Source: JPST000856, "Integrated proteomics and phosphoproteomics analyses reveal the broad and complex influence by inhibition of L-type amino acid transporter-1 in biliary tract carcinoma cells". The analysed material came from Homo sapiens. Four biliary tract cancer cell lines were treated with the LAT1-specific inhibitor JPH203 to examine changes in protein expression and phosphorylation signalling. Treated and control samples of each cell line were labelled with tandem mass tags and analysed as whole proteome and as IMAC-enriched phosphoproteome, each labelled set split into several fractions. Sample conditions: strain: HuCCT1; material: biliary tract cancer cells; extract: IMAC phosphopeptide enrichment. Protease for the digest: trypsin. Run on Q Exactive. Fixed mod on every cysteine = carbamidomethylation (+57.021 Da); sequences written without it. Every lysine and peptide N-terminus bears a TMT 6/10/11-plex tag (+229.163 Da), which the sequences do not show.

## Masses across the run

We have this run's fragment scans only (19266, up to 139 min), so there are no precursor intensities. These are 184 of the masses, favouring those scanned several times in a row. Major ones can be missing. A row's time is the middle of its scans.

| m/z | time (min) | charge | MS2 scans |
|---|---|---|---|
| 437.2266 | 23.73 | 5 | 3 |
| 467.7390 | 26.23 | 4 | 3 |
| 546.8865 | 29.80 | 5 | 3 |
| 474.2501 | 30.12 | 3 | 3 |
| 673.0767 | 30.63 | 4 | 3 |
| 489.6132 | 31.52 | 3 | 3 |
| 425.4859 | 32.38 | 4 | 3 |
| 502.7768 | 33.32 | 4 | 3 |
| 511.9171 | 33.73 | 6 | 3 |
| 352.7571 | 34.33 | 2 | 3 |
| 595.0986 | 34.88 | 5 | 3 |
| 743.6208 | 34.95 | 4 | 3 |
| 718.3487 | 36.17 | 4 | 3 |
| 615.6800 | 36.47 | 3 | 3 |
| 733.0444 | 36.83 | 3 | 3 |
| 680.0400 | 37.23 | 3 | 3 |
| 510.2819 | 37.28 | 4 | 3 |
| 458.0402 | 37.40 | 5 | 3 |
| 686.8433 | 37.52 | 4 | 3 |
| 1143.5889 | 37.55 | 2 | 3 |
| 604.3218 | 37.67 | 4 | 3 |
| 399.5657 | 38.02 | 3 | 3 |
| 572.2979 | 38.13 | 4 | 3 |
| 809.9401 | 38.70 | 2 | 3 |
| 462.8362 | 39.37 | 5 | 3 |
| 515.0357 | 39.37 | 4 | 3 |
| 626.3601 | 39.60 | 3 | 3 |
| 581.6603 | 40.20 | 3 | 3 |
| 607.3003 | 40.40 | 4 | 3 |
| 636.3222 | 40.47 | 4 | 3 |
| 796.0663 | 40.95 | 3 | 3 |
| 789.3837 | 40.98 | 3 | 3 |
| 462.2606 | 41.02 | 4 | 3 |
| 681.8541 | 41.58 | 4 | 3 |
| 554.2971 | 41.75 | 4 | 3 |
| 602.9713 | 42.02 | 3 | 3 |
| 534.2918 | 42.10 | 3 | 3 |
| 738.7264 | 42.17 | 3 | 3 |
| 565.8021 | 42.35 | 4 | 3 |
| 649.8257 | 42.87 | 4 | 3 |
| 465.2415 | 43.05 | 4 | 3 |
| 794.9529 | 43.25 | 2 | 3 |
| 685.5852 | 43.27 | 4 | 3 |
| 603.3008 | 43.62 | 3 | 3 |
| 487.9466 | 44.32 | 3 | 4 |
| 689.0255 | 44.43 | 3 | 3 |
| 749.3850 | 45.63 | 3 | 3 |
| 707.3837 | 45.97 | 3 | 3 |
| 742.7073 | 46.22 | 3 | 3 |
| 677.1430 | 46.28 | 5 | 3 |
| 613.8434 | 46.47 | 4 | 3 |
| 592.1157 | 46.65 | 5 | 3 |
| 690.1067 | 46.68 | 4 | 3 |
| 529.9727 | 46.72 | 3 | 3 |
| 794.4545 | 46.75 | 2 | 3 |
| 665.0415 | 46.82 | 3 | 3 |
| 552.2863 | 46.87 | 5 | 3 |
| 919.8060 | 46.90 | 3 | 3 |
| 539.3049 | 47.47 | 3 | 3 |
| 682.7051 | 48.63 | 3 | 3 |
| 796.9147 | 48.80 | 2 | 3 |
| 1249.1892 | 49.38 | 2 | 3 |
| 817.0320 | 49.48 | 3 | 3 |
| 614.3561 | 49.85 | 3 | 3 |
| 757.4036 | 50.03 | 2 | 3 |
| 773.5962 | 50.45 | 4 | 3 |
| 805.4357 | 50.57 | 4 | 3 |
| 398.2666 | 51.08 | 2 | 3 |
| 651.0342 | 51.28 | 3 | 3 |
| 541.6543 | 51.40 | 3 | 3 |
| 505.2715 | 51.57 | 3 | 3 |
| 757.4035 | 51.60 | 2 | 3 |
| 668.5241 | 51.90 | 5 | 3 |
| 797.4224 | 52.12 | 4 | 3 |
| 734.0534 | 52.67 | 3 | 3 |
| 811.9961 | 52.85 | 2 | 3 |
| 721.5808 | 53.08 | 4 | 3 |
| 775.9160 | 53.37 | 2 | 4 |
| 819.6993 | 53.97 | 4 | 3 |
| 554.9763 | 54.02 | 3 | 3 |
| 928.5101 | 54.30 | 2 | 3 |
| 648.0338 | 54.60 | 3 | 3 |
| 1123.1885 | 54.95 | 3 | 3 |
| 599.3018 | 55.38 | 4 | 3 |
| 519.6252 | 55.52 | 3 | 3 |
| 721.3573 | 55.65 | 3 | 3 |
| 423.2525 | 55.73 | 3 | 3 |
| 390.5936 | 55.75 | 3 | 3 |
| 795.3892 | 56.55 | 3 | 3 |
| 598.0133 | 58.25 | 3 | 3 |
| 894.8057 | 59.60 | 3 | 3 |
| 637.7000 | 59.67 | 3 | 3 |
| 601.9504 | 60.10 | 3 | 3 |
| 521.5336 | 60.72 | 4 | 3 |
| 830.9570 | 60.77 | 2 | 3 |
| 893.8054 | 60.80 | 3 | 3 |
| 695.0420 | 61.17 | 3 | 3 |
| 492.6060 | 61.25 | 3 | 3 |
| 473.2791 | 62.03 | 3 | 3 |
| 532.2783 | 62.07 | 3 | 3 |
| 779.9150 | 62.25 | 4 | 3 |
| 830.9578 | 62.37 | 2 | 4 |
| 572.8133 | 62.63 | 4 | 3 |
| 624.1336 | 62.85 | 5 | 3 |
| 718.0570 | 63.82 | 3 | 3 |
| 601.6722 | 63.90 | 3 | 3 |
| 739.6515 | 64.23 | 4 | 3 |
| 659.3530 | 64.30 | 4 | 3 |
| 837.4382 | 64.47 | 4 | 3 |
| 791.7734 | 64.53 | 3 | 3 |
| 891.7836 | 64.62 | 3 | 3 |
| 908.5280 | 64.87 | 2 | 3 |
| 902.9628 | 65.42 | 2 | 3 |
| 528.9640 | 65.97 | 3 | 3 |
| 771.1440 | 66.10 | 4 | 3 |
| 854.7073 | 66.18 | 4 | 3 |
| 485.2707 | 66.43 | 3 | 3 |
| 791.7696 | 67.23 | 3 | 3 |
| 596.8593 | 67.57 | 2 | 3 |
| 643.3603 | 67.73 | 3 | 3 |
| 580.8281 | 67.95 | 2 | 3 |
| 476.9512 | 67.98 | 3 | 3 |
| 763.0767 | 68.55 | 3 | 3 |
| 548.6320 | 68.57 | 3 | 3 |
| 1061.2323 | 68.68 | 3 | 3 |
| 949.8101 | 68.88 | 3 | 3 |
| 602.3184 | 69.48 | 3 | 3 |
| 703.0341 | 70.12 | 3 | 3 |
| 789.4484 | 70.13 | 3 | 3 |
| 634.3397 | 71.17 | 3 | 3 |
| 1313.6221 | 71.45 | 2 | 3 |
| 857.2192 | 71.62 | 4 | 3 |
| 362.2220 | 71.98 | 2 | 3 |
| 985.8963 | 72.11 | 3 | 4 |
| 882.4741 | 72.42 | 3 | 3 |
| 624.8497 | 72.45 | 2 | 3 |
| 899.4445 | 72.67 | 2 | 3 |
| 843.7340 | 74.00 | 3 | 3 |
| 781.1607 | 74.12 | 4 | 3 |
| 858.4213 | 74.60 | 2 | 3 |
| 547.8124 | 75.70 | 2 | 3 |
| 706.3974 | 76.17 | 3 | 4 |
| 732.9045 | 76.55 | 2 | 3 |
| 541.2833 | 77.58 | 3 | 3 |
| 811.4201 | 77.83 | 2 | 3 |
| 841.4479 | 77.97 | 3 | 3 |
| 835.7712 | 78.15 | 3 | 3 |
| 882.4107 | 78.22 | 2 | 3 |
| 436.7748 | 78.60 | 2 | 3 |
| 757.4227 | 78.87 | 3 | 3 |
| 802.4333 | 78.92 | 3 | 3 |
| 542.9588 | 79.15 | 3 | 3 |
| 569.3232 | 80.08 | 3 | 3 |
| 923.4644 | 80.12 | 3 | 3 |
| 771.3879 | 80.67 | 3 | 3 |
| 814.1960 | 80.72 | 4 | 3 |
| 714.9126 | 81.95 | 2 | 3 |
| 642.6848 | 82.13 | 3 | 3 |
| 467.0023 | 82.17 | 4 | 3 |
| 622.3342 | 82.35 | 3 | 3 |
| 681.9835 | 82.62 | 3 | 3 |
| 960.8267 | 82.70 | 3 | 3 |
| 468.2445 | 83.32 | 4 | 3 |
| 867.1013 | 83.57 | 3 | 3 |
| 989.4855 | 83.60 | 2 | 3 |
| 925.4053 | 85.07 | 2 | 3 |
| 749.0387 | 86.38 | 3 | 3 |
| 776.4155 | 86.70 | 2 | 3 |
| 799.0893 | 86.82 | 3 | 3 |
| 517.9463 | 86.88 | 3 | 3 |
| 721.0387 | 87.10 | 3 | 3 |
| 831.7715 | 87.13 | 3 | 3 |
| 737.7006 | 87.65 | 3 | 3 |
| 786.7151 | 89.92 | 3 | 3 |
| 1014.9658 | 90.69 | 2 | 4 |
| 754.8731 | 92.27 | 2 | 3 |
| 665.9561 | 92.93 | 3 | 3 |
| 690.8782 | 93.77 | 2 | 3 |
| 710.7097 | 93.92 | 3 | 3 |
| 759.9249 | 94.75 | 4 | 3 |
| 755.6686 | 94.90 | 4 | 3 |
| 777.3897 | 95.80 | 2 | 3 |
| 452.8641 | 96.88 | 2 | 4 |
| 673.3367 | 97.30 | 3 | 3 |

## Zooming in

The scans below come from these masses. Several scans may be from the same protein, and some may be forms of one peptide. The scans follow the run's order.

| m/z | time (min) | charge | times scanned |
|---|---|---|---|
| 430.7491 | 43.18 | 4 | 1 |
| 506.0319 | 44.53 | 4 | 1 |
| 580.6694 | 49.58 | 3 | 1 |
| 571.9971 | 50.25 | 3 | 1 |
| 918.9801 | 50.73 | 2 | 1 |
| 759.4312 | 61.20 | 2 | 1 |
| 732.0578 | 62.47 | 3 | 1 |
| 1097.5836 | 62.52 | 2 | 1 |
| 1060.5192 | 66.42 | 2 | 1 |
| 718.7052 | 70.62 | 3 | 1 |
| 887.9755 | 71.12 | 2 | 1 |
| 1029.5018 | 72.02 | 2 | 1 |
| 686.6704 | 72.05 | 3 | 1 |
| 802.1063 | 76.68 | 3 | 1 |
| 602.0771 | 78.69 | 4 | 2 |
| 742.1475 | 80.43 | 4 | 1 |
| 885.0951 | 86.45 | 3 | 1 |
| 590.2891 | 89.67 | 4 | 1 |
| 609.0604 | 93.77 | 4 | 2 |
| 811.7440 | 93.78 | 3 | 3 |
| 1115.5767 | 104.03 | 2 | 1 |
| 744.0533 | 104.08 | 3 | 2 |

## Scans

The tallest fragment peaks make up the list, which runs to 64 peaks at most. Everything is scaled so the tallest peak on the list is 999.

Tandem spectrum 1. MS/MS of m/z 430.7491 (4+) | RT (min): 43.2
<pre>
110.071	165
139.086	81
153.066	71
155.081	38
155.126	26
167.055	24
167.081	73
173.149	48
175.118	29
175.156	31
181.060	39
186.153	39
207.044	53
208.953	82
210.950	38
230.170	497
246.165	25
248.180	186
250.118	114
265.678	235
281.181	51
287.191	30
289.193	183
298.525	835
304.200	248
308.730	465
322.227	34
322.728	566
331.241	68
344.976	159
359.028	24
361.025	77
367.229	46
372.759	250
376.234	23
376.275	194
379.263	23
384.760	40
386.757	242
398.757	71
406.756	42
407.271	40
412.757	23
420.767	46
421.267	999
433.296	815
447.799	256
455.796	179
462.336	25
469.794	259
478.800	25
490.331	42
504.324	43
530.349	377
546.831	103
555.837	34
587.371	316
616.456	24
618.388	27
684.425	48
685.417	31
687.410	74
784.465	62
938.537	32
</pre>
Proposed peptide: GKQS(ph)PPGPGK [0.99]
From: Zinc finger protein 217 (ZNF217, O75362)
Labelled peaks: 421.27 [b4-H3PO4²⁺] | 433.30 [y2] | 322.73 [b2²⁺] | 230.17 [whole tag] | 530.35 [y3] | 587.37 [y4] | 469.79 [b5-H3PO4²⁺] | 386.76 [b3²⁺] | 265.68 [y3²⁺] | 376.28 [y1] | 546.83 [b7-H3PO4²⁺] | 684.43 [y5] | 155.08 [int(PG)] | 287.19 [b1] | 616.46 [a2]

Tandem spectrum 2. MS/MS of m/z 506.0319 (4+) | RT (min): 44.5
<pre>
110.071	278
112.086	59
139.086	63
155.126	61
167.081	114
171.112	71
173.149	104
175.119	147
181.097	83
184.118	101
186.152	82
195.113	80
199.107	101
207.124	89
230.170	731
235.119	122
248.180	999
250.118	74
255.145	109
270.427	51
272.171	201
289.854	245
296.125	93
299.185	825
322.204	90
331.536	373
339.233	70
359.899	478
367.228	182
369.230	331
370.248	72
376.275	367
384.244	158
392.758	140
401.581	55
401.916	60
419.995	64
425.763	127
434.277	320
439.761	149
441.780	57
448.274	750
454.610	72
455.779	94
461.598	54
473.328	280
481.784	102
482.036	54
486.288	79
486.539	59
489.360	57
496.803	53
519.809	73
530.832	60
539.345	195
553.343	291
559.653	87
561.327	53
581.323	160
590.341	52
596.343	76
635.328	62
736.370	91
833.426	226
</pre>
Proposed peptide: HGEKQT(ph)PDTLK [0.85]; alternatively anything else [0.15]
From: a variant or close relative of Protein TASOR (TASOR, Q9UK61)
Labelled peaks: 230.17 [whole tag] | 376.28 [y1] | 110.07 [H immonium] | 367.23 [b1] | 184.12 [b1²⁺] | 455.78 [b4²⁺] | 519.81 [b5²⁺] | 339.23 [a1] | 489.36 [y2] | 561.33 [b6-H3PO4²⁺]

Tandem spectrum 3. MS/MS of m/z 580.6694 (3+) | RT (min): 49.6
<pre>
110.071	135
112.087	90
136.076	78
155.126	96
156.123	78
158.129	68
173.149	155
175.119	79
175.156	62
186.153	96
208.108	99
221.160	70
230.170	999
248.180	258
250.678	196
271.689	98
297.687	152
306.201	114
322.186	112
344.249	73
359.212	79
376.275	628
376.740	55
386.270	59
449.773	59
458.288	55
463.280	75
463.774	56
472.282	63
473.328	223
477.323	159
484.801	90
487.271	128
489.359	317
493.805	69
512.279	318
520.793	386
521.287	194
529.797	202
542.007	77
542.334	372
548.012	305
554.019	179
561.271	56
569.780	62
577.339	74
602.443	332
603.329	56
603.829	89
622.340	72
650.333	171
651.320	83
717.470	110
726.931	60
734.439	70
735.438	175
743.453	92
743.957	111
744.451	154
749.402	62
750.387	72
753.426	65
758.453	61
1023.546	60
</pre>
Proposed peptide: RRS(ph)VSQDLIK [0.85]; alternatively RRSVS(ph)QDLIK [0.10]
Too few site-determining ions to place the modification firmly.
From: LIM and calponin homology domains-containing protein 1 (LIMCH1, Q9UPQ0)
Labelled peaks (best match): 230.17 [whole tag] | 376.28 [y1] | 520.79 [b7-H3PO4²⁺] | 602.44 [y3] | 489.36 [y2] | 548.01 [precursor-H3PO4³⁺] | 306.20 [b3-H3PO4²⁺] | 717.47 [y4] | 271.69 [b2²⁺] | 112.09 [R-NH3 immonium] | 463.28 [b6-H3PO4²⁺] | 577.34 [b8-H3PO4²⁺] | 569.78 [b7²⁺] | 386.27 [b1] | 561.27 [b7-NH3²⁺]

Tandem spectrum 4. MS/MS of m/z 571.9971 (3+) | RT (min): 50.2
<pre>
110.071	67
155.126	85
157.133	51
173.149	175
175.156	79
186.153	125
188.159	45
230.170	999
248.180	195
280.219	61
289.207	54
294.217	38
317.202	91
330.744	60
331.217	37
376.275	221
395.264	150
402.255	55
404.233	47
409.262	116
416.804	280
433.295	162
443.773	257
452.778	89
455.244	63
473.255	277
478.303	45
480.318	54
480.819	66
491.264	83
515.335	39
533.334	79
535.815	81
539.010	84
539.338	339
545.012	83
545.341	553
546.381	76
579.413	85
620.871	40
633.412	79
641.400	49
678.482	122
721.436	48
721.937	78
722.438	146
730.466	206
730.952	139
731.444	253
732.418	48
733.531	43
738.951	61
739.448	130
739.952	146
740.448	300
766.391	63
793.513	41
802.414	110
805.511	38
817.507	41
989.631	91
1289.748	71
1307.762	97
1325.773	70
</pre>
Proposed peptide: KTES(ph)PSLGK [0.99]
From: G protein-regulated inducer of neurite outgrowth 1 (GPRIN1, Q7Z2K8)
Labelled peaks: 230.17 [whole tag] | 539.34 [precursor-H3PO4³⁺] | 443.77 [b4-H3PO4²⁺] | 376.28 [y1] | 730.47 [y5] | 433.30 [y2] | 409.26 [b3²⁺] | 535.82 [b6-H3PO4²⁺] | 633.41 [y4] | 546.38 [y3] | 620.87 [b8-H3PO4²⁺] | 294.22 [b1²⁺]

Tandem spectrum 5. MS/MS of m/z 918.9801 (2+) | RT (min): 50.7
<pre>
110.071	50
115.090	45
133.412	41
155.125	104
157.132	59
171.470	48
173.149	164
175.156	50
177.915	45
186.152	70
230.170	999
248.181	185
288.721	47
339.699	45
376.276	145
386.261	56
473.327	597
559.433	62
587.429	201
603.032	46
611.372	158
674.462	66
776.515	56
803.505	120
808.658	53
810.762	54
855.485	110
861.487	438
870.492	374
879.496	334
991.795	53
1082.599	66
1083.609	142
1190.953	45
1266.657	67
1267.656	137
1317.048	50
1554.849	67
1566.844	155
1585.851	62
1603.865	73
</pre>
Proposed peptide: KSECFSS(ph)PK [0.85]; alternatively KSECFS(ph)SPK [0.10]
Too few site-determining ions to place the modification firmly.
From: ORC ubiquitin ligase 1 (OBI1, Q5W0B1)
Labelled peaks (best match): 230.17 [whole tag] | 473.33 [y2] | 587.43 [b1] | 376.28 [y1] | 803.51 [b3] | 1266.66 [b7-H3PO4] | 674.46 [b2] | 559.43 [a1]

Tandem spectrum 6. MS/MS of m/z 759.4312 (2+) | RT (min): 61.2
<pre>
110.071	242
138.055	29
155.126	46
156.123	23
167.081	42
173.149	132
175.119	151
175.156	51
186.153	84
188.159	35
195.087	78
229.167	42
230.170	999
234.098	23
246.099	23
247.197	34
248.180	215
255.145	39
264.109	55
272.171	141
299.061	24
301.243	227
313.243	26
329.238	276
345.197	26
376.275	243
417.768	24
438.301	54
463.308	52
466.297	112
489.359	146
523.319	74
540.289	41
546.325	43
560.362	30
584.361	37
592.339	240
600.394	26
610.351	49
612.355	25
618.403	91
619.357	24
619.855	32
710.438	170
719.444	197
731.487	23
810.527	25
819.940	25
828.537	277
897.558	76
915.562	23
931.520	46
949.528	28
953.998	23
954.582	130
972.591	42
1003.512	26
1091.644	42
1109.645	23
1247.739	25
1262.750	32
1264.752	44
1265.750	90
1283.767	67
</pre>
Proposed peptide: VHGS(ph)PLELK [0.99]
From: LIM and calponin homology domains-containing protein 1 (LIMCH1, Q9UPQ0)
Labelled peaks: 230.17 [whole tag] | 828.54 [y5] | 329.24 [b1] | 376.28 [y1] | 110.07 [H immonium] | 592.34 [b4-H3PO4] | 301.24 [a1] | 710.44 [precursor-H3PO4²⁺] | 489.36 [y2] | 954.58 [y7-H3PO4] | 466.30 [b2] | 618.40 [y3] | 195.09 [int(HG)] | 897.56 [y6-H3PO4] | 523.32 [b3] | 438.30 [a2] | 931.52 [b7-H3PO4] | 546.33 [y8-H3PO4²⁺] | 1091.64 [y8-H3PO4] | 345.20 [b5-H3PO4²⁺] | 600.39 [y3-H2O] | 810.53 [y5-H2O] | 731.49 [y4]

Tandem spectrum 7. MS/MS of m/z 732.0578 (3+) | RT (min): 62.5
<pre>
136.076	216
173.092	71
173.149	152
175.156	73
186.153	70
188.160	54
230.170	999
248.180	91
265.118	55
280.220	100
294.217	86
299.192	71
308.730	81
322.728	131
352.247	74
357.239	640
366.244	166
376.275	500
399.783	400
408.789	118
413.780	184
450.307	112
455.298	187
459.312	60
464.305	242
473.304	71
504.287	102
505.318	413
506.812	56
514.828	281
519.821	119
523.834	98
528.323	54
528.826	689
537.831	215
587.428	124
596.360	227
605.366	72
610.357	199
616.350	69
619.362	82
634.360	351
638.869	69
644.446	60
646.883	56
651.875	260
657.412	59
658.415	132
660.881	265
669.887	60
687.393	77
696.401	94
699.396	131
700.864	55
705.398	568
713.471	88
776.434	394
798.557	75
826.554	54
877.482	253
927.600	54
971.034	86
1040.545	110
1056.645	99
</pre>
Proposed peptide: KGS(ph)ITEYTAAEEK [0.95]
From: BCL2/adenovirus E1B 19 kDa protein-interacting protein 2 (BNIP2, Q12982)
Labelled peaks: 230.17 [whole tag] | 528.83 [b6-H3PO4²⁺] | 357.24 [b3-H3PO4²⁺] | 705.40 [y4] | 376.28 [y1] | 505.32 [y2] | 776.43 [y5] | 634.36 [y3] | 660.88 [b8-H3PO4²⁺] | 877.48 [y6] | 464.31 [b5-H3PO4²⁺] | 136.08 [Y immonium] | 610.36 [b7-H3PO4²⁺] | 413.78 [b4-H3PO4²⁺] | 322.73 [b2²⁺] | 699.40 [precursor-H3PO4³⁺] | 587.43 [b1] | 1040.55 [y7] | 504.29 [b5-H2O²⁺] | 1056.65 [b6-H3PO4] | 696.40 [b9-H3PO4²⁺] | 713.47 [b3-H3PO4] | 294.22 [b1²⁺] | 687.39 [y4-H2O] | 173.09 [int(TA)] | 616.35 [y3-H2O] | 644.45 [b2] | 265.12 [int(YT)] | 700.86 [b8-H2O²⁺] | 826.55 [b4-H3PO4] | 927.60 [b5-H3PO4]

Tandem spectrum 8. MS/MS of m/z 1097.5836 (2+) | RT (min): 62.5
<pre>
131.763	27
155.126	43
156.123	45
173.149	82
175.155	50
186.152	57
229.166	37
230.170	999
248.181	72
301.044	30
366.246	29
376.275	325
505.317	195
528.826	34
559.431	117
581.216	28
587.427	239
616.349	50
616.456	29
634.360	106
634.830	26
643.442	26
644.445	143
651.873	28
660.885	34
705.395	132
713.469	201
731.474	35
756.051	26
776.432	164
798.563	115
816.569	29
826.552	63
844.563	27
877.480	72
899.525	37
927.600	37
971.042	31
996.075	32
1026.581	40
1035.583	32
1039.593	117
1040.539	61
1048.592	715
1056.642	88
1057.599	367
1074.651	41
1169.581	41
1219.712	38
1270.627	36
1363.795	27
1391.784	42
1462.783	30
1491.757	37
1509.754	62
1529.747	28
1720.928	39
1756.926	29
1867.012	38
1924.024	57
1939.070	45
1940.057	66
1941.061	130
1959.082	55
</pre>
The same neutral mass as scan 7, at another charge and at about the same time. A modification may sit on another residue here, which would move the fragments between the two sites. Recurring here: that scan's b2, y1, y2, y3, y4, y5, y6 and y7.
Proposed peptide: KGSIT(ph)EYTAAEEK [0.75]; alternatively KGS(ph)ITEYTAAEEK [0.20]
Too few site-determining ions to place the modification firmly.
From: BCL2/adenovirus E1B 19 kDa protein-interacting protein 2 (BNIP2, Q12982)
Labelled peaks (best match): 230.17 [whole tag] | 1048.59 [precursor-H3PO4²⁺] | 376.28 [y1] | 587.43 [b1] | 713.47 [b3-H2O] | 505.32 [y2] | 776.43 [y5] | 644.45 [b2] | 705.40 [y4] | 559.43 [a1] | 634.36 [y3] | 1056.64 [b6-H3PO4] | 877.48 [y6] | 826.55 [b4-H2O] | 1509.75 [y12-H3PO4] | 1040.54 [y7] | 616.35 [y3-H2O] | 1391.78 [b9-H3PO4] | 1169.58 [y8] | 1720.93 [b12-H3PO4] | 1219.71 [b7-H3PO4] | 927.60 [b5-H3PO4] | 731.47 [b3] | 660.89 [b8-H3PO4²⁺] | 528.83 [b6-H3PO4²⁺] | 816.57 [a4] | 616.46 [a2] | 844.56 [b4]

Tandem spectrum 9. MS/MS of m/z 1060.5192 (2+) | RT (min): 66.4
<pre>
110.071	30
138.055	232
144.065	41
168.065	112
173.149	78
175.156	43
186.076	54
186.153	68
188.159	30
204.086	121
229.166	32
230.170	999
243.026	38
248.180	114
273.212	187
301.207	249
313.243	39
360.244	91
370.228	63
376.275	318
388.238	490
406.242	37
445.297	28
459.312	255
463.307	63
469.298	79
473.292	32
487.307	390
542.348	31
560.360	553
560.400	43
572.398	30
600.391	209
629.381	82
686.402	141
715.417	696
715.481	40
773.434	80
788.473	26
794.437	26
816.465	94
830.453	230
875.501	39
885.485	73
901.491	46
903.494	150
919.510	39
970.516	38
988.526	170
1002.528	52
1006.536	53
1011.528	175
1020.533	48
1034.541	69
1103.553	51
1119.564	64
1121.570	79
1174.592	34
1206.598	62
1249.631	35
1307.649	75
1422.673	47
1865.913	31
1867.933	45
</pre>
Proposed peptide: ASVLDTSMSAGSGS(ph)PSK [0.98]
From: LIM and calponin homology domains-containing protein 1 (LIMCH1, Q9UPQ0)
Labelled peaks: 230.17 [whole tag] | 715.42 [b5] | 560.36 [y3] | 388.24 [b2] | 487.31 [b3] | 376.28 [y1] | 459.31 [a3] | 301.21 [b1] | 830.45 [y7-H3PO4] | 600.39 [b4] | 273.21 [a1] | 1011.53 [precursor-H3PO4²⁺] | 988.53 [y9-H3PO4] | 903.49 [b7] | 686.40 [y5-H3PO4] | 816.47 [b6] | 360.24 [a2] | 629.38 [y4-H3PO4] | 773.43 [y6-H3PO4] | 469.30 [b3-H2O] | 1121.57 [b9] | 1307.65 [y12-H3PO4] | 885.49 [b7-H2O] | 1034.54 [b8] | 1119.56 [y10-H3PO4] | 370.23 [b2-H2O] | 463.31 [y2] | 1206.60 [y11-H3PO4] | 1006.54 [a8] | 1103.55 [b9-H2O] | 1422.67 [y13-H3PO4] | 901.49 [y8-H3PO4] | 875.50 [a7] | 1249.63 [b11] | 1174.59 [b10-H2O] | 542.35 [y3-H2O] | 572.40 [a4] | 445.30 [y2-H2O] | 788.47 [a6]

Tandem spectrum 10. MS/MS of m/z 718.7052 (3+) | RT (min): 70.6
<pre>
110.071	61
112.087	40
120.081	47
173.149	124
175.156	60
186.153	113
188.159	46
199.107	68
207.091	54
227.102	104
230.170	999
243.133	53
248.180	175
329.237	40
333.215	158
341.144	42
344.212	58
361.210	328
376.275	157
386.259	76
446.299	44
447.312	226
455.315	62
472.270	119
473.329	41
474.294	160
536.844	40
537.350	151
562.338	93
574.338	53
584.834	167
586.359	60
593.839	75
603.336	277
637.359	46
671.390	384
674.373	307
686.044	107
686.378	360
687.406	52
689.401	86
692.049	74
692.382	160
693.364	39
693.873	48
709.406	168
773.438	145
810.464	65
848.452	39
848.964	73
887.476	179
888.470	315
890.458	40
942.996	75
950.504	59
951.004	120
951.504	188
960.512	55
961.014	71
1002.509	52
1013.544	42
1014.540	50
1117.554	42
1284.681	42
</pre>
Proposed peptide: MIEAVDNNLRPKS(ph)E [0.99]
From: Anoctamin-6 (ANO6, Q4KMQ2)
Labelled peaks: 230.17 [whole tag] | 671.39 [y4-H3PO4] | 361.21 [b1] | 888.47 [b6] | 674.37 [b4] | 603.34 [b3] | 584.83 [y8-H3PO4²⁺] | 474.29 [b2] | 333.22 [a1] | 773.44 [b5] | 686.04 [precursor-H3PO4³⁺] | 574.34 [y3-H3PO4] | 1002.51 [b7] | 446.30 [a2] | 112.09 [R-NH3 immonium]

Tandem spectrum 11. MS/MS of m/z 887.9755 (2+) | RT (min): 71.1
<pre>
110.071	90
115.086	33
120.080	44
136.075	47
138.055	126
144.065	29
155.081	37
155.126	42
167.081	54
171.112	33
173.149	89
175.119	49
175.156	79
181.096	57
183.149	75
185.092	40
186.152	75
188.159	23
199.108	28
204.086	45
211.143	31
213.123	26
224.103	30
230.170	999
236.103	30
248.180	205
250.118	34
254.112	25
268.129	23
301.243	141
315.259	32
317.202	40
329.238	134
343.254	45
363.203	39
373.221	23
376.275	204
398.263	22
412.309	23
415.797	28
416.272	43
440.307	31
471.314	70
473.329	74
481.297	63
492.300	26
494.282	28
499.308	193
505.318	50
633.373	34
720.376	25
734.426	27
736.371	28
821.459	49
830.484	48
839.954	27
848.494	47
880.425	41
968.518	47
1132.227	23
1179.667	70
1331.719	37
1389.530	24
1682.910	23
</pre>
Proposed peptide: VST(ph)PIFSTQEK [0.99]
From: Protein TASOR (TASOR, Q9UK61)
Labelled peaks: 230.17 [whole tag] | 376.28 [y1] | 499.31 [b3-H3PO4] | 301.24 [a1] | 329.24 [b1] | 505.32 [y2] | 821.46 [y5] | 968.52 [y6] | 120.08 [F immonium] | 416.27 [b2] | 633.37 [y3] | 734.43 [y4] | 398.26 [b2-H2O]

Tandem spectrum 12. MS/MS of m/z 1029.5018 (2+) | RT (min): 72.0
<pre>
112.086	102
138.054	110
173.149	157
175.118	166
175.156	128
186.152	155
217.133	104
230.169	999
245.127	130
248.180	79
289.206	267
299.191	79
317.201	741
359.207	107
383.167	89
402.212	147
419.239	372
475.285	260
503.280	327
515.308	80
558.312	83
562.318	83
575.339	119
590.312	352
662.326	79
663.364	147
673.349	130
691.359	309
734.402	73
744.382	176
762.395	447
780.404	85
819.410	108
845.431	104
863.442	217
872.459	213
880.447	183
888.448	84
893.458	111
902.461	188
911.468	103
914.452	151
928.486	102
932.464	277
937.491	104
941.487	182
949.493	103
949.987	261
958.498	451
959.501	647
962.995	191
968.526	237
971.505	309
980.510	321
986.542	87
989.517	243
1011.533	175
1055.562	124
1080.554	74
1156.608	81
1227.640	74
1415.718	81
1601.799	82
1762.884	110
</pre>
Proposed peptide: SWSTATS(ph)PLGGERPFR [0.99]
From: LIM and calponin homology domains-containing protein 1 (LIMCH1, Q9UPQ0)
Labelled peaks: 230.17 [whole tag] | 317.20 [b1] | 762.40 [b5] | 419.24 [y3] | 590.31 [b3] | 503.28 [b2] | 980.51 [precursor-H3PO4²⁺] | 691.36 [b4] | 932.46 [b7-H3PO4] | 289.21 [a1] | 475.29 [a2] | 863.44 [b6] | 744.38 [b5-H2O] | 1011.53 [y9-NH3] | 175.12 [y1] | 663.36 [a4] | 402.21 [y3-NH3] | 245.13 [int(PF)] | 673.35 [b4-H2O] | 575.34 [y4] | 893.46 [b15-H3PO4²⁺] | 845.43 [b6-H2O] | 217.13 [int(PF-CO)] | 112.09 [R-NH3 immonium] | 562.32 [a3] | 558.31 [y4-NH3] | 734.40 [a5]

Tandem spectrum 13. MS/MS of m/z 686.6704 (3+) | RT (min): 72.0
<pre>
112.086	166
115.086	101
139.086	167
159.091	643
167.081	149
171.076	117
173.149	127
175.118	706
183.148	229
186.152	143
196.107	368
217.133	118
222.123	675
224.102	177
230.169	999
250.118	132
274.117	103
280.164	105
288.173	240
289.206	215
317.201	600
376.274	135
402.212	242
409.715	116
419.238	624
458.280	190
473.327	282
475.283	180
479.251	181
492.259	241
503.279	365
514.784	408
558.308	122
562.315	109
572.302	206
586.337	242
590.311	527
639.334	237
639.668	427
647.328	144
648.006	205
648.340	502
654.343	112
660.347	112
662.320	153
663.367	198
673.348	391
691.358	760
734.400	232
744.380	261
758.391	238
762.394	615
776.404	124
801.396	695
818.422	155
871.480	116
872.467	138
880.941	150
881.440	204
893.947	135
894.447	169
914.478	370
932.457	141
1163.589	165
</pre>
The same neutral mass as scan 12, at another charge and at about the same time. Recurring here: scan 12's b1, b2, b3, b4, b5, y1 and y3.
Proposed peptide: SWSTATS(ph)PLGGERPFR [0.85]; alternatively SWSTAT(ph)SPLGGERPFR [0.10]
Too few site-determining ions to place the modification firmly.
From: LIM and calponin homology domains-containing protein 1 (LIMCH1, Q9UPQ0)
Labelled peaks (best match): 230.17 [whole tag] | 691.36 [b4] | 175.12 [y1] | 801.40 [y7-NH3] | 159.09 [W immonium] | 419.24 [y3] | 762.39 [b5] | 317.20 [b1] | 590.31 [b3] | 514.78 [y9²⁺] | 673.35 [b4-H2O] | 914.48 [y8-NH3] | 503.28 [b2] | 744.38 [b5-H2O] | 402.21 [y3-NH3] | 288.17 [y4²⁺] | 734.40 [a5] | 289.21 [a1] | 572.30 [b3-H2O] | 663.37 [a4] | 475.28 [a2] | 112.09 [R-NH3 immonium] | 818.42 [y7] | 932.46 [b7-H3PO4] | 558.31 [y4-NH3] | 409.72 [y7²⁺] | 562.32 [a3] | 274.12 [int(WS)]

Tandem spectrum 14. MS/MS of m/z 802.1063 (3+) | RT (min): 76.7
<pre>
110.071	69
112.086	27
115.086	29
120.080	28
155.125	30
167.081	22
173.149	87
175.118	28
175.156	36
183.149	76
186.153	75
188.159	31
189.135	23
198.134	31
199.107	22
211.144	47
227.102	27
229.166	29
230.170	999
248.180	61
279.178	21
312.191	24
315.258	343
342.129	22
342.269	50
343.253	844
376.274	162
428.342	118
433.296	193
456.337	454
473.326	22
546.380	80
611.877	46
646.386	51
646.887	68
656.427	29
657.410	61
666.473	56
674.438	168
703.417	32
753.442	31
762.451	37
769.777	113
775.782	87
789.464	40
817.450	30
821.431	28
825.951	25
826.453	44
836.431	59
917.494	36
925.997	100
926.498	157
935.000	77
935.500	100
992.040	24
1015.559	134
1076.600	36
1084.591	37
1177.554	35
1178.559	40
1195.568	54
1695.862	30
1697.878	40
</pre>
Proposed peptide: LIPITGGNARS(ph)PEDQLGK [0.98]
From: Protein TASOR (TASOR, Q9UK61)
Labelled peaks: 230.17 [whole tag] | 343.25 [b1] | 456.34 [b2] | 315.26 [a1] | 433.30 [y2] | 674.44 [y4] | 376.27 [y1] | 926.50 [y16-H3PO4²⁺ 13C] | 1015.56 [y7] | 428.34 [a2] | 926.00 [y16-H3PO4²⁺] | 546.38 [y3] | 183.15 [int(IP-CO)] | 646.89 [b11-H3PO4²⁺ 13C] | 657.41 [y4-NH3] | 666.47 [b4] | 646.39 [b11-H3PO4²⁺] | 211.14 [int(IP)] | 611.88 [b10²⁺] | 789.46 [y5] | 656.43 [y4-H2O] | 227.10 [int(PE)] | 112.09 [R-NH3 immonium] | 312.19 [int(PIT)] | 342.13 [int(PED)] | 199.11 [int(PE-CO)]

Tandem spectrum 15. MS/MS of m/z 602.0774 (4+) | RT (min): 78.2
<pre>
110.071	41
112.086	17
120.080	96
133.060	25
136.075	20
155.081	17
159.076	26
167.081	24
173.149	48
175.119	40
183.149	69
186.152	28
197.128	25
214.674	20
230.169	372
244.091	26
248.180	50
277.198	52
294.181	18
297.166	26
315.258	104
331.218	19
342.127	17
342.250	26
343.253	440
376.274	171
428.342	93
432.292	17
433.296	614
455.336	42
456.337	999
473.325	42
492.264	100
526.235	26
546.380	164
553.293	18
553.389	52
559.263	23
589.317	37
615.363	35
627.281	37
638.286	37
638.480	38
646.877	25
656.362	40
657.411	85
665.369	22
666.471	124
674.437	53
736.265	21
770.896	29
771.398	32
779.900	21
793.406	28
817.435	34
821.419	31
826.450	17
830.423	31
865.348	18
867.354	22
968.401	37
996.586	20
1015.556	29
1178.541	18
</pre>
Compared with scan 14, this peptide measures about 0.98 Da heavier. The peaks in common include that scan's b1, b2, b4, y1, y2, y3, y4 and y7.
Proposed peptide: LIPIT(ph)GGN(deam)ARSPEDQLGK [0.85]; alternatively anything else [0.15]
From: Protein TASOR (TASOR, Q9UK61)
Labelled peaks: 456.34 [b2] | 433.30 [y2] | 343.25 [b1] | 230.17 [whole tag] | 376.27 [y1] | 546.38 [y3] | 666.47 [b4] | 315.26 [a1] | 428.34 [a2] | 657.41 [y4-NH3] | 674.44 [y4] | 553.39 [b3] | 656.36 [y10-H2O²⁺] | 638.48 [a4] | 817.44 [b14-H3PO4²⁺] | 771.40 [y13-H2O²⁺ 13C] | 821.42 [y14-H3PO4²⁺] | 1015.56 [y7] | 770.90 [y13-H2O²⁺] | 244.09 [int(DQ)] | 646.88 [b11-H3PO4²⁺] | 665.37 [y10²⁺] | 779.90 [y13²⁺] | 112.09 [R-NH3 immonium] | 342.13 [int(PED)]

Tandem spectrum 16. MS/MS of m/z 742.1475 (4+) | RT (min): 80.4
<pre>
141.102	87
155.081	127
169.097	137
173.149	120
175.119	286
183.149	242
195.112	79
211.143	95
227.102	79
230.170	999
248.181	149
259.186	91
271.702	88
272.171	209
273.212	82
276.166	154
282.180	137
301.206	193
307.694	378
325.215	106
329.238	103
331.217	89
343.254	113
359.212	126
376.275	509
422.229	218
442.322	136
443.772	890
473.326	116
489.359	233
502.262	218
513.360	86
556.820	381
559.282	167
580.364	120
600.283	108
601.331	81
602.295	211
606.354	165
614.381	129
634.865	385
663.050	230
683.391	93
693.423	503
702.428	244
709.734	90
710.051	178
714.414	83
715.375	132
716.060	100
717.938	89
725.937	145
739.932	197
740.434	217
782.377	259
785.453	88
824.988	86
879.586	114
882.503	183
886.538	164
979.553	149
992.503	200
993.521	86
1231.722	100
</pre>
Proposed peptide: SKPDPEVGPLLGVQPLPGS(ph)PTADR [0.90]
From: Zinc finger and BTB domain-containing protein 3 (ZBTB3, Q9H5J0)
Labelled peaks: 230.17 [whole tag] | 443.77 [b4²⁺] | 634.87 [b8²⁺] | 556.82 [b6²⁺] | 175.12 [y1] | 782.38 [y8-H3PO4] | 740.43 [b10²⁺ 13C] | 739.93 [b10²⁺] | 559.28 [y5] | 606.35 [b7²⁺] | 886.54 [b4] | 683.39 [b9²⁺] | 824.99 [b12²⁺]

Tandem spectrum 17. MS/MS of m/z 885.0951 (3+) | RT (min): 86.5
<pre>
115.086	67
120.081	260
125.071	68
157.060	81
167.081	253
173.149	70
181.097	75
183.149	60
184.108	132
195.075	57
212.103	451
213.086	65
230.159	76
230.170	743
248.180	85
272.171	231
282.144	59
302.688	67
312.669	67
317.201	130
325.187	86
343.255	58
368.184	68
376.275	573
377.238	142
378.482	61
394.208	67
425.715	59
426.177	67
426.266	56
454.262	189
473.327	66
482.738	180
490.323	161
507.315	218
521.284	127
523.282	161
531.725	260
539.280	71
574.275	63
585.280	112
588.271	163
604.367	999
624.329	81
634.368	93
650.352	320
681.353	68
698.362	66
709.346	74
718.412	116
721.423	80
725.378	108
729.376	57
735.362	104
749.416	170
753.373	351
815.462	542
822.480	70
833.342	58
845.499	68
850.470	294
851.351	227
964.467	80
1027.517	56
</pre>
Proposed peptide: SHS(ph)TEPNLSSFLNDPNPMK [0.95]; alternatively SHST(ph)EPNLSSFLNDPNPMK [0.05]
Too few site-determining ions to place the modification firmly.
From: LIM and calponin homology domains-containing protein 1 (LIMCH1, Q9UPQ0)
Labelled peaks (best match): 604.37 [y3] | 230.17 [whole tag] | 376.28 [y1] | 815.46 [y5] | 212.10 [int(PN)] | 753.37 [b5-H3PO4] | 531.73 [b7²⁺] | 120.08 [F immonium] | 851.35 [b5] | 507.32 [y2] | 454.26 [b2] | 482.74 [b7-H3PO4²⁺] | 588.27 [b8²⁺] | 523.28 [b3-H3PO4] | 184.11 [int(PN-CO)] | 317.20 [b1] | 718.41 [y4] | 325.19 [int(PNL)] | 624.33 [b4-H3PO4] | 964.47 [b7-H3PO4] | 539.28 [b8-H3PO4²⁺] | 302.69 [y3²⁺] | 426.18 [b5²⁺] | 312.67 [b4-H3PO4²⁺] | 213.09 [int(DP)] | 425.72 [b6-H3PO4²⁺] | 833.34 [b5-H2O] | 426.27 [a2]

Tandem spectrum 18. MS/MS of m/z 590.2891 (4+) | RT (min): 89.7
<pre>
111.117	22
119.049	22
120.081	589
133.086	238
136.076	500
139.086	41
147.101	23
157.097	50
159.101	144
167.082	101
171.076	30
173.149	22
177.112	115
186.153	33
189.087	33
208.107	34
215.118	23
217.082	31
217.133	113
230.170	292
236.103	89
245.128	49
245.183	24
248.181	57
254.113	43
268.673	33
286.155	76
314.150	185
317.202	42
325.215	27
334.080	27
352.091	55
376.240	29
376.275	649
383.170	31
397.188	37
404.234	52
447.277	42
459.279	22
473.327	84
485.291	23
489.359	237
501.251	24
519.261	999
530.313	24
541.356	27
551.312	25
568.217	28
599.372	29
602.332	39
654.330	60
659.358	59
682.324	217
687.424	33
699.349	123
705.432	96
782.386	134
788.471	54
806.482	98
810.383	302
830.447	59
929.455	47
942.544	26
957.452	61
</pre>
Proposed peptide: SSDYQFPSS(ph)PFTDTLK [0.75]; alternatively SSDYQFPS(ph)SPFTDTLK [0.20]
Too few site-determining ions to place the modification firmly.
From: Protein TASOR (TASOR, Q9UK61)
Labelled peaks (best match): 519.26 [b3] | 376.28 [y1] | 120.08 [F immonium] | 136.08 [Y immonium] | 810.38 [b5] | 230.17 [whole tag] | 489.36 [y2] | 682.32 [b4] | 782.39 [a5] | 217.13 [int(FP-CO)] | 806.48 [y5] | 705.43 [y4] | 957.45 [b6] | 654.33 [a4] | 352.09 [int(PSS(ph))] | 788.47 [y5-H2O] | 404.23 [b2] | 245.13 [int(FP)] | 929.46 [a6] | 317.20 [b1] | 189.09 [int(TD-CO)] | 687.42 [y4-H2O] | 217.08 [int(TD)] | 376.24 [a2] | 334.08 [int(PSS(ph)-H2O)] | 245.18 [y2²⁺] | 501.25 [b3-H2O]

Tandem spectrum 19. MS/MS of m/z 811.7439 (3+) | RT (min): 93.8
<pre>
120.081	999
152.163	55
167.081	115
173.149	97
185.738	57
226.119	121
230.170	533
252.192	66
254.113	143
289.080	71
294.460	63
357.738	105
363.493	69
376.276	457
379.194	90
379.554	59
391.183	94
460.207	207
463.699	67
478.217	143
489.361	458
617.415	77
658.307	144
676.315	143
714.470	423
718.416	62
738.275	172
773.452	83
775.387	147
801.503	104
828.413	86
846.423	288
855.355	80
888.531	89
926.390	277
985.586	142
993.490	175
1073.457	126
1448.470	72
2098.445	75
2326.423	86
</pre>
Proposed peptide: CSPT(ph)VAFVEFPSSPQLK isolated at M+1 [0.60]; alternatively CS(ph)PTVAFVEFPSSPQLK isolated at M+1 [0.30]
Too few site-determining ions to place the modification firmly.
From: LIM and calponin homology domains-containing protein 1 (LIMCH1, Q9UPQ0)
Labelled peaks (best match): 120.08 [F immonium] | 230.17 [whole tag] | 489.36 [y2] | 376.28 [y1] | 714.47 [y4] | 985.59 [y7] | 226.12 [int(PQ)] | 357.74 [y4²⁺] | 801.50 [y5] | 888.53 [y6] | 617.42 [y3]

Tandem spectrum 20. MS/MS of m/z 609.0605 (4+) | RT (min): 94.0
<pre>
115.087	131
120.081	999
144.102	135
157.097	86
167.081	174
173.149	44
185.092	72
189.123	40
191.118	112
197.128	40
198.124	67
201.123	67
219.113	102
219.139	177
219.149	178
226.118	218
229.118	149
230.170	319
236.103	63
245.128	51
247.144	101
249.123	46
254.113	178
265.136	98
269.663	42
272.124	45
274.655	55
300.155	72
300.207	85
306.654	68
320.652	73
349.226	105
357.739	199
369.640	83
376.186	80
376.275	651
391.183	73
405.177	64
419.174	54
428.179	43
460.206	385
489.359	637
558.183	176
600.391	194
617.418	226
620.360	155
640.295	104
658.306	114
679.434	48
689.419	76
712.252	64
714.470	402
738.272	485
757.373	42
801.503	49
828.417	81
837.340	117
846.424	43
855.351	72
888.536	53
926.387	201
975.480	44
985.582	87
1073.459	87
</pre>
Proposed peptide: CSPT(ph)VAFVEFPSSPQLK isolated at M+1 [0.45]; alternatively CS(ph)PTVAFVEFPSSPQLK isolated at M+1 [0.40]
Too few site-determining ions to place the modification firmly.
From: LIM and calponin homology domains-containing protein 1 (LIMCH1, Q9UPQ0)
Labelled peaks (best match): 120.08 [F immonium] | 376.28 [y1] | 489.36 [y2] | 714.47 [y4] | 230.17 [whole tag] | 617.42 [y3] | 357.74 [y4²⁺] | 600.39 [y3-NH3] | 254.11 [int(PSS-H2O)] | 349.23 [y4-NH3²⁺] | 985.58 [y7] | 376.19 [int(FVE)] | 888.54 [y6] | 801.50 [y5] | 272.12 [int(PSS)]

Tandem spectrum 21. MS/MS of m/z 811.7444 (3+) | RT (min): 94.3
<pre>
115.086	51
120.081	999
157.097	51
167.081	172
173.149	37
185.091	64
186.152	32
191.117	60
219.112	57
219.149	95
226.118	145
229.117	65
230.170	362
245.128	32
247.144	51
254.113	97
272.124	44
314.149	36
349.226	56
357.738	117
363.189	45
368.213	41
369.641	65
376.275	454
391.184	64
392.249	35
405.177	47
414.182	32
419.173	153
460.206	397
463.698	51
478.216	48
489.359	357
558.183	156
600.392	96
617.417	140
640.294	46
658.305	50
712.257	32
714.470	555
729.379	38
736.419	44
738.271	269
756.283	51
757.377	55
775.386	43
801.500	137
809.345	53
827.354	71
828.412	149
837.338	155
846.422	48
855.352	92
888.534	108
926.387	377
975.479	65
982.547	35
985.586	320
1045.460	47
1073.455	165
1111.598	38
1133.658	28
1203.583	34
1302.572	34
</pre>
Proposed peptide: CSPT(ph)VAFVEFPSSPQLK isolated at M+1 [0.55]; alternatively CS(ph)PTVAFVEFPSSPQLK isolated at M+1 [0.30]
Too few site-determining ions to place the modification firmly.
From: LIM and calponin homology domains-containing protein 1 (LIMCH1, Q9UPQ0)
Labelled peaks (best match): 120.08 [F immonium] | 714.47 [y4] | 376.28 [y1] | 230.17 [whole tag] | 489.36 [y2] | 985.59 [y7] | 167.08 [int(SP-H2O)] | 226.12 [int(PQ)] | 617.42 [y3] | 801.50 [y5] | 357.74 [y4²⁺] | 888.53 [y6] | 254.11 [int(PSS-H2O)] | 600.39 [y3-NH3] | 219.15 [int(FV-CO)] | 229.12 [int(VE)] | 185.09 [int(SP)] | 191.12 [int(AF-CO)] | 219.11 [int(AF)] | 349.23 [y4-NH3²⁺] | 157.10 [int(SP-CO)] | 247.14 [int(FV)] | 272.12 [int(PSS)] | 392.25 [y5-H2O²⁺] | 245.13 [int(FP)]

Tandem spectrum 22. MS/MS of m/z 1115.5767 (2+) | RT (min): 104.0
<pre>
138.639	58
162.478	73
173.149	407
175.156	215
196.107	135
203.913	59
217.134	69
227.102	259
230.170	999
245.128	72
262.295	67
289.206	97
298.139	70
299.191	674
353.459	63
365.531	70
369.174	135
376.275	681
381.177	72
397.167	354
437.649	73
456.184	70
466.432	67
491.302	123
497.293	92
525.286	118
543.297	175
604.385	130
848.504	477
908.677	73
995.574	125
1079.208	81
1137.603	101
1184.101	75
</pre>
Proposed peptide: S(ph)PEPEATLTFPFLDK [0.98]
From: LIM and calponin homology domains-containing protein 1 (LIMCH1, Q9UPQ0)
Labelled peaks: 230.17 [whole tag] | 376.28 [y1] | 848.50 [y5] | 397.17 [b1] | 369.17 [a1] | 604.39 [y3] | 995.57 [y6] | 491.30 [y2] | 525.29 [b3-H3PO4] | 1137.60 [b9-H3PO4] | 298.14 [int(PEA)]

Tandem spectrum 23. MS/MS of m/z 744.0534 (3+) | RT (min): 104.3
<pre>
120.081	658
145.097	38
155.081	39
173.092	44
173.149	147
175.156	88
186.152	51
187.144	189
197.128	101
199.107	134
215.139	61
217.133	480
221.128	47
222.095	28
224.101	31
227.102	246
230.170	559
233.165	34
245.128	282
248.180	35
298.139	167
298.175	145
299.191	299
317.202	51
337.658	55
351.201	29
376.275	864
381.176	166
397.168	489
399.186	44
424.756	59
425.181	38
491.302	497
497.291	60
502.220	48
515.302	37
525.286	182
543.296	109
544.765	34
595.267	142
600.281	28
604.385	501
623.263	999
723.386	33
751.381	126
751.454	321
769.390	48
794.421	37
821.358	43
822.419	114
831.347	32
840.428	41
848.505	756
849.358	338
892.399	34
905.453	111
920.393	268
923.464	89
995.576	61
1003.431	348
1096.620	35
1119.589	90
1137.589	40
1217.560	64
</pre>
Same neutral mass as scan 22, in a different charge state and at about the same time. Shared peaks include scan 22's b1, y1, y2, y3, y5 and y6.
Proposed peptide: S(ph)PEPEATLTFPFLDK [0.99]
From: LIM and calponin homology domains-containing protein 1 (LIMCH1, Q9UPQ0)
Labelled peaks: 623.26 [b3] | 376.28 [y1] | 848.51 [y5] | 120.08 [F immonium] | 230.17 [whole tag] | 604.39 [y3] | 491.30 [y2] | 397.17 [b1] | 217.13 [int(FP-CO)] | 1003.43 [b7-H2O] | 849.36 [b5] | 751.45 [y4] | 245.13 [int(FP)] | 920.39 [b6] | 227.10 [int(PE)] | 187.14 [int(TL-CO)] | 525.29 [b3-H3PO4] | 298.14 [int(PEA)] | 595.27 [a3] | 199.11 [int(PE-CO)] | 751.38 [b5-H3PO4] | 822.42 [b6-H3PO4] | 197.13 [int(TL-H2O)] | 923.46 [b7-H3PO4] | 1217.56 [b9-H2O] | 215.14 [int(TL)] | 995.58 [y6] | 424.76 [y5²⁺] | 173.09 [int(AT)] | 399.19 [int(PEAT)] | 821.36 [a5] | 1137.59 [b9-H3PO4] | 155.08 [int(AT-H2O)] | 145.10 [int(AT-CO)] | 1096.62 [y7] | 892.40 [a6] | 831.35 [b5-H2O]

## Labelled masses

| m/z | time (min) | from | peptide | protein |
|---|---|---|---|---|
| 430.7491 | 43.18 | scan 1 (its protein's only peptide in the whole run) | GKQS(ph)PPGPGK | ZNF217 (rests on one peptide) |
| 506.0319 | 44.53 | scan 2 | HGEKQT(ph)PDTLK | a variant or close relative of TASOR |
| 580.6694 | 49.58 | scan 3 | RRS(ph)VSQDLIK (site uncertain) | LIMCH1 |
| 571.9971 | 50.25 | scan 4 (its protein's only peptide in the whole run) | KTES(ph)PSLGK | GPRIN1 (rests on one peptide) |
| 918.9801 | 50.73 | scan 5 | KSECFSS(ph)PK (site uncertain) | OBI1 |
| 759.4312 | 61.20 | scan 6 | VHGS(ph)PLELK | LIMCH1 |
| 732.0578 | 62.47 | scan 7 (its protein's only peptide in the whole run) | KGS(ph)ITEYTAAEEK | BNIP2 (rests on one peptide) |
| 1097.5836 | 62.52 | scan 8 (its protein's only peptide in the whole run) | KGSIT(ph)EYTAAEEK (site uncertain) | BNIP2 (rests on one peptide) |
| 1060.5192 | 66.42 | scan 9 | ASVLDTSMSAGSGS(ph)PSK | LIMCH1 |
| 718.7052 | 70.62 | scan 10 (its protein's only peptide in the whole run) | MIEAVDNNLRPKS(ph)E | ANO6 (rests on one peptide) |
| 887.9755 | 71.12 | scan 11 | VST(ph)PIFSTQEK | TASOR |
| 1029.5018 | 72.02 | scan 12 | SWSTATS(ph)PLGGERPFR | LIMCH1 |
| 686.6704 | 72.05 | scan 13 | SWSTATS(ph)PLGGERPFR (site uncertain) | LIMCH1 |
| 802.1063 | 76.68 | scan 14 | LIPITGGNARS(ph)PEDQLGK | TASOR |
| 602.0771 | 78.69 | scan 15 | LIPIT(ph)GGN(deam)ARSPEDQLGK | TASOR |
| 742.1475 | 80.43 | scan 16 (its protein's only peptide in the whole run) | SKPDPEVGPLLGVQPLPGS(ph)PTADR | ZBTB3 (rests on one peptide) |
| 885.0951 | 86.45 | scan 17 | SHS(ph)TEPNLSSFLNDPNPMK (site uncertain) | LIMCH1 |
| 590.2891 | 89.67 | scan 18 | SSDYQFPSS(ph)PFTDTLK (site uncertain) | TASOR |
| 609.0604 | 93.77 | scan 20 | CSPT(ph)VAFVEFPSSPQLK isolated at M+1 (site uncertain) | LIMCH1 |
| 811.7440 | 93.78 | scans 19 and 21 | CSPT(ph)VAFVEFPSSPQLK isolated at M+1 (site uncertain) | LIMCH1 |
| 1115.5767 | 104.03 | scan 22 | S(ph)PEPEATLTFPFLDK | LIMCH1 |
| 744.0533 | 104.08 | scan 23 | S(ph)PEPEATLTFPFLDK | LIMCH1 |

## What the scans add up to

- Scans 2, 11, 14, 15 and 18: 4 peptides of Protein TASOR (TASOR, Q9UK61) or of its close relatives.
- Scans 3, 6, 9, 12, 13, 17, 19, 20, 21, 22 and 23: 7 peptides of LIM and calponin homology domains-containing protein 1 (LIMCH1, Q9UPQ0). These scans cover residues 297-312, 375-384, 469-487, 510-526, 598-606, 669-685 and 718-732 of its 1083 residues.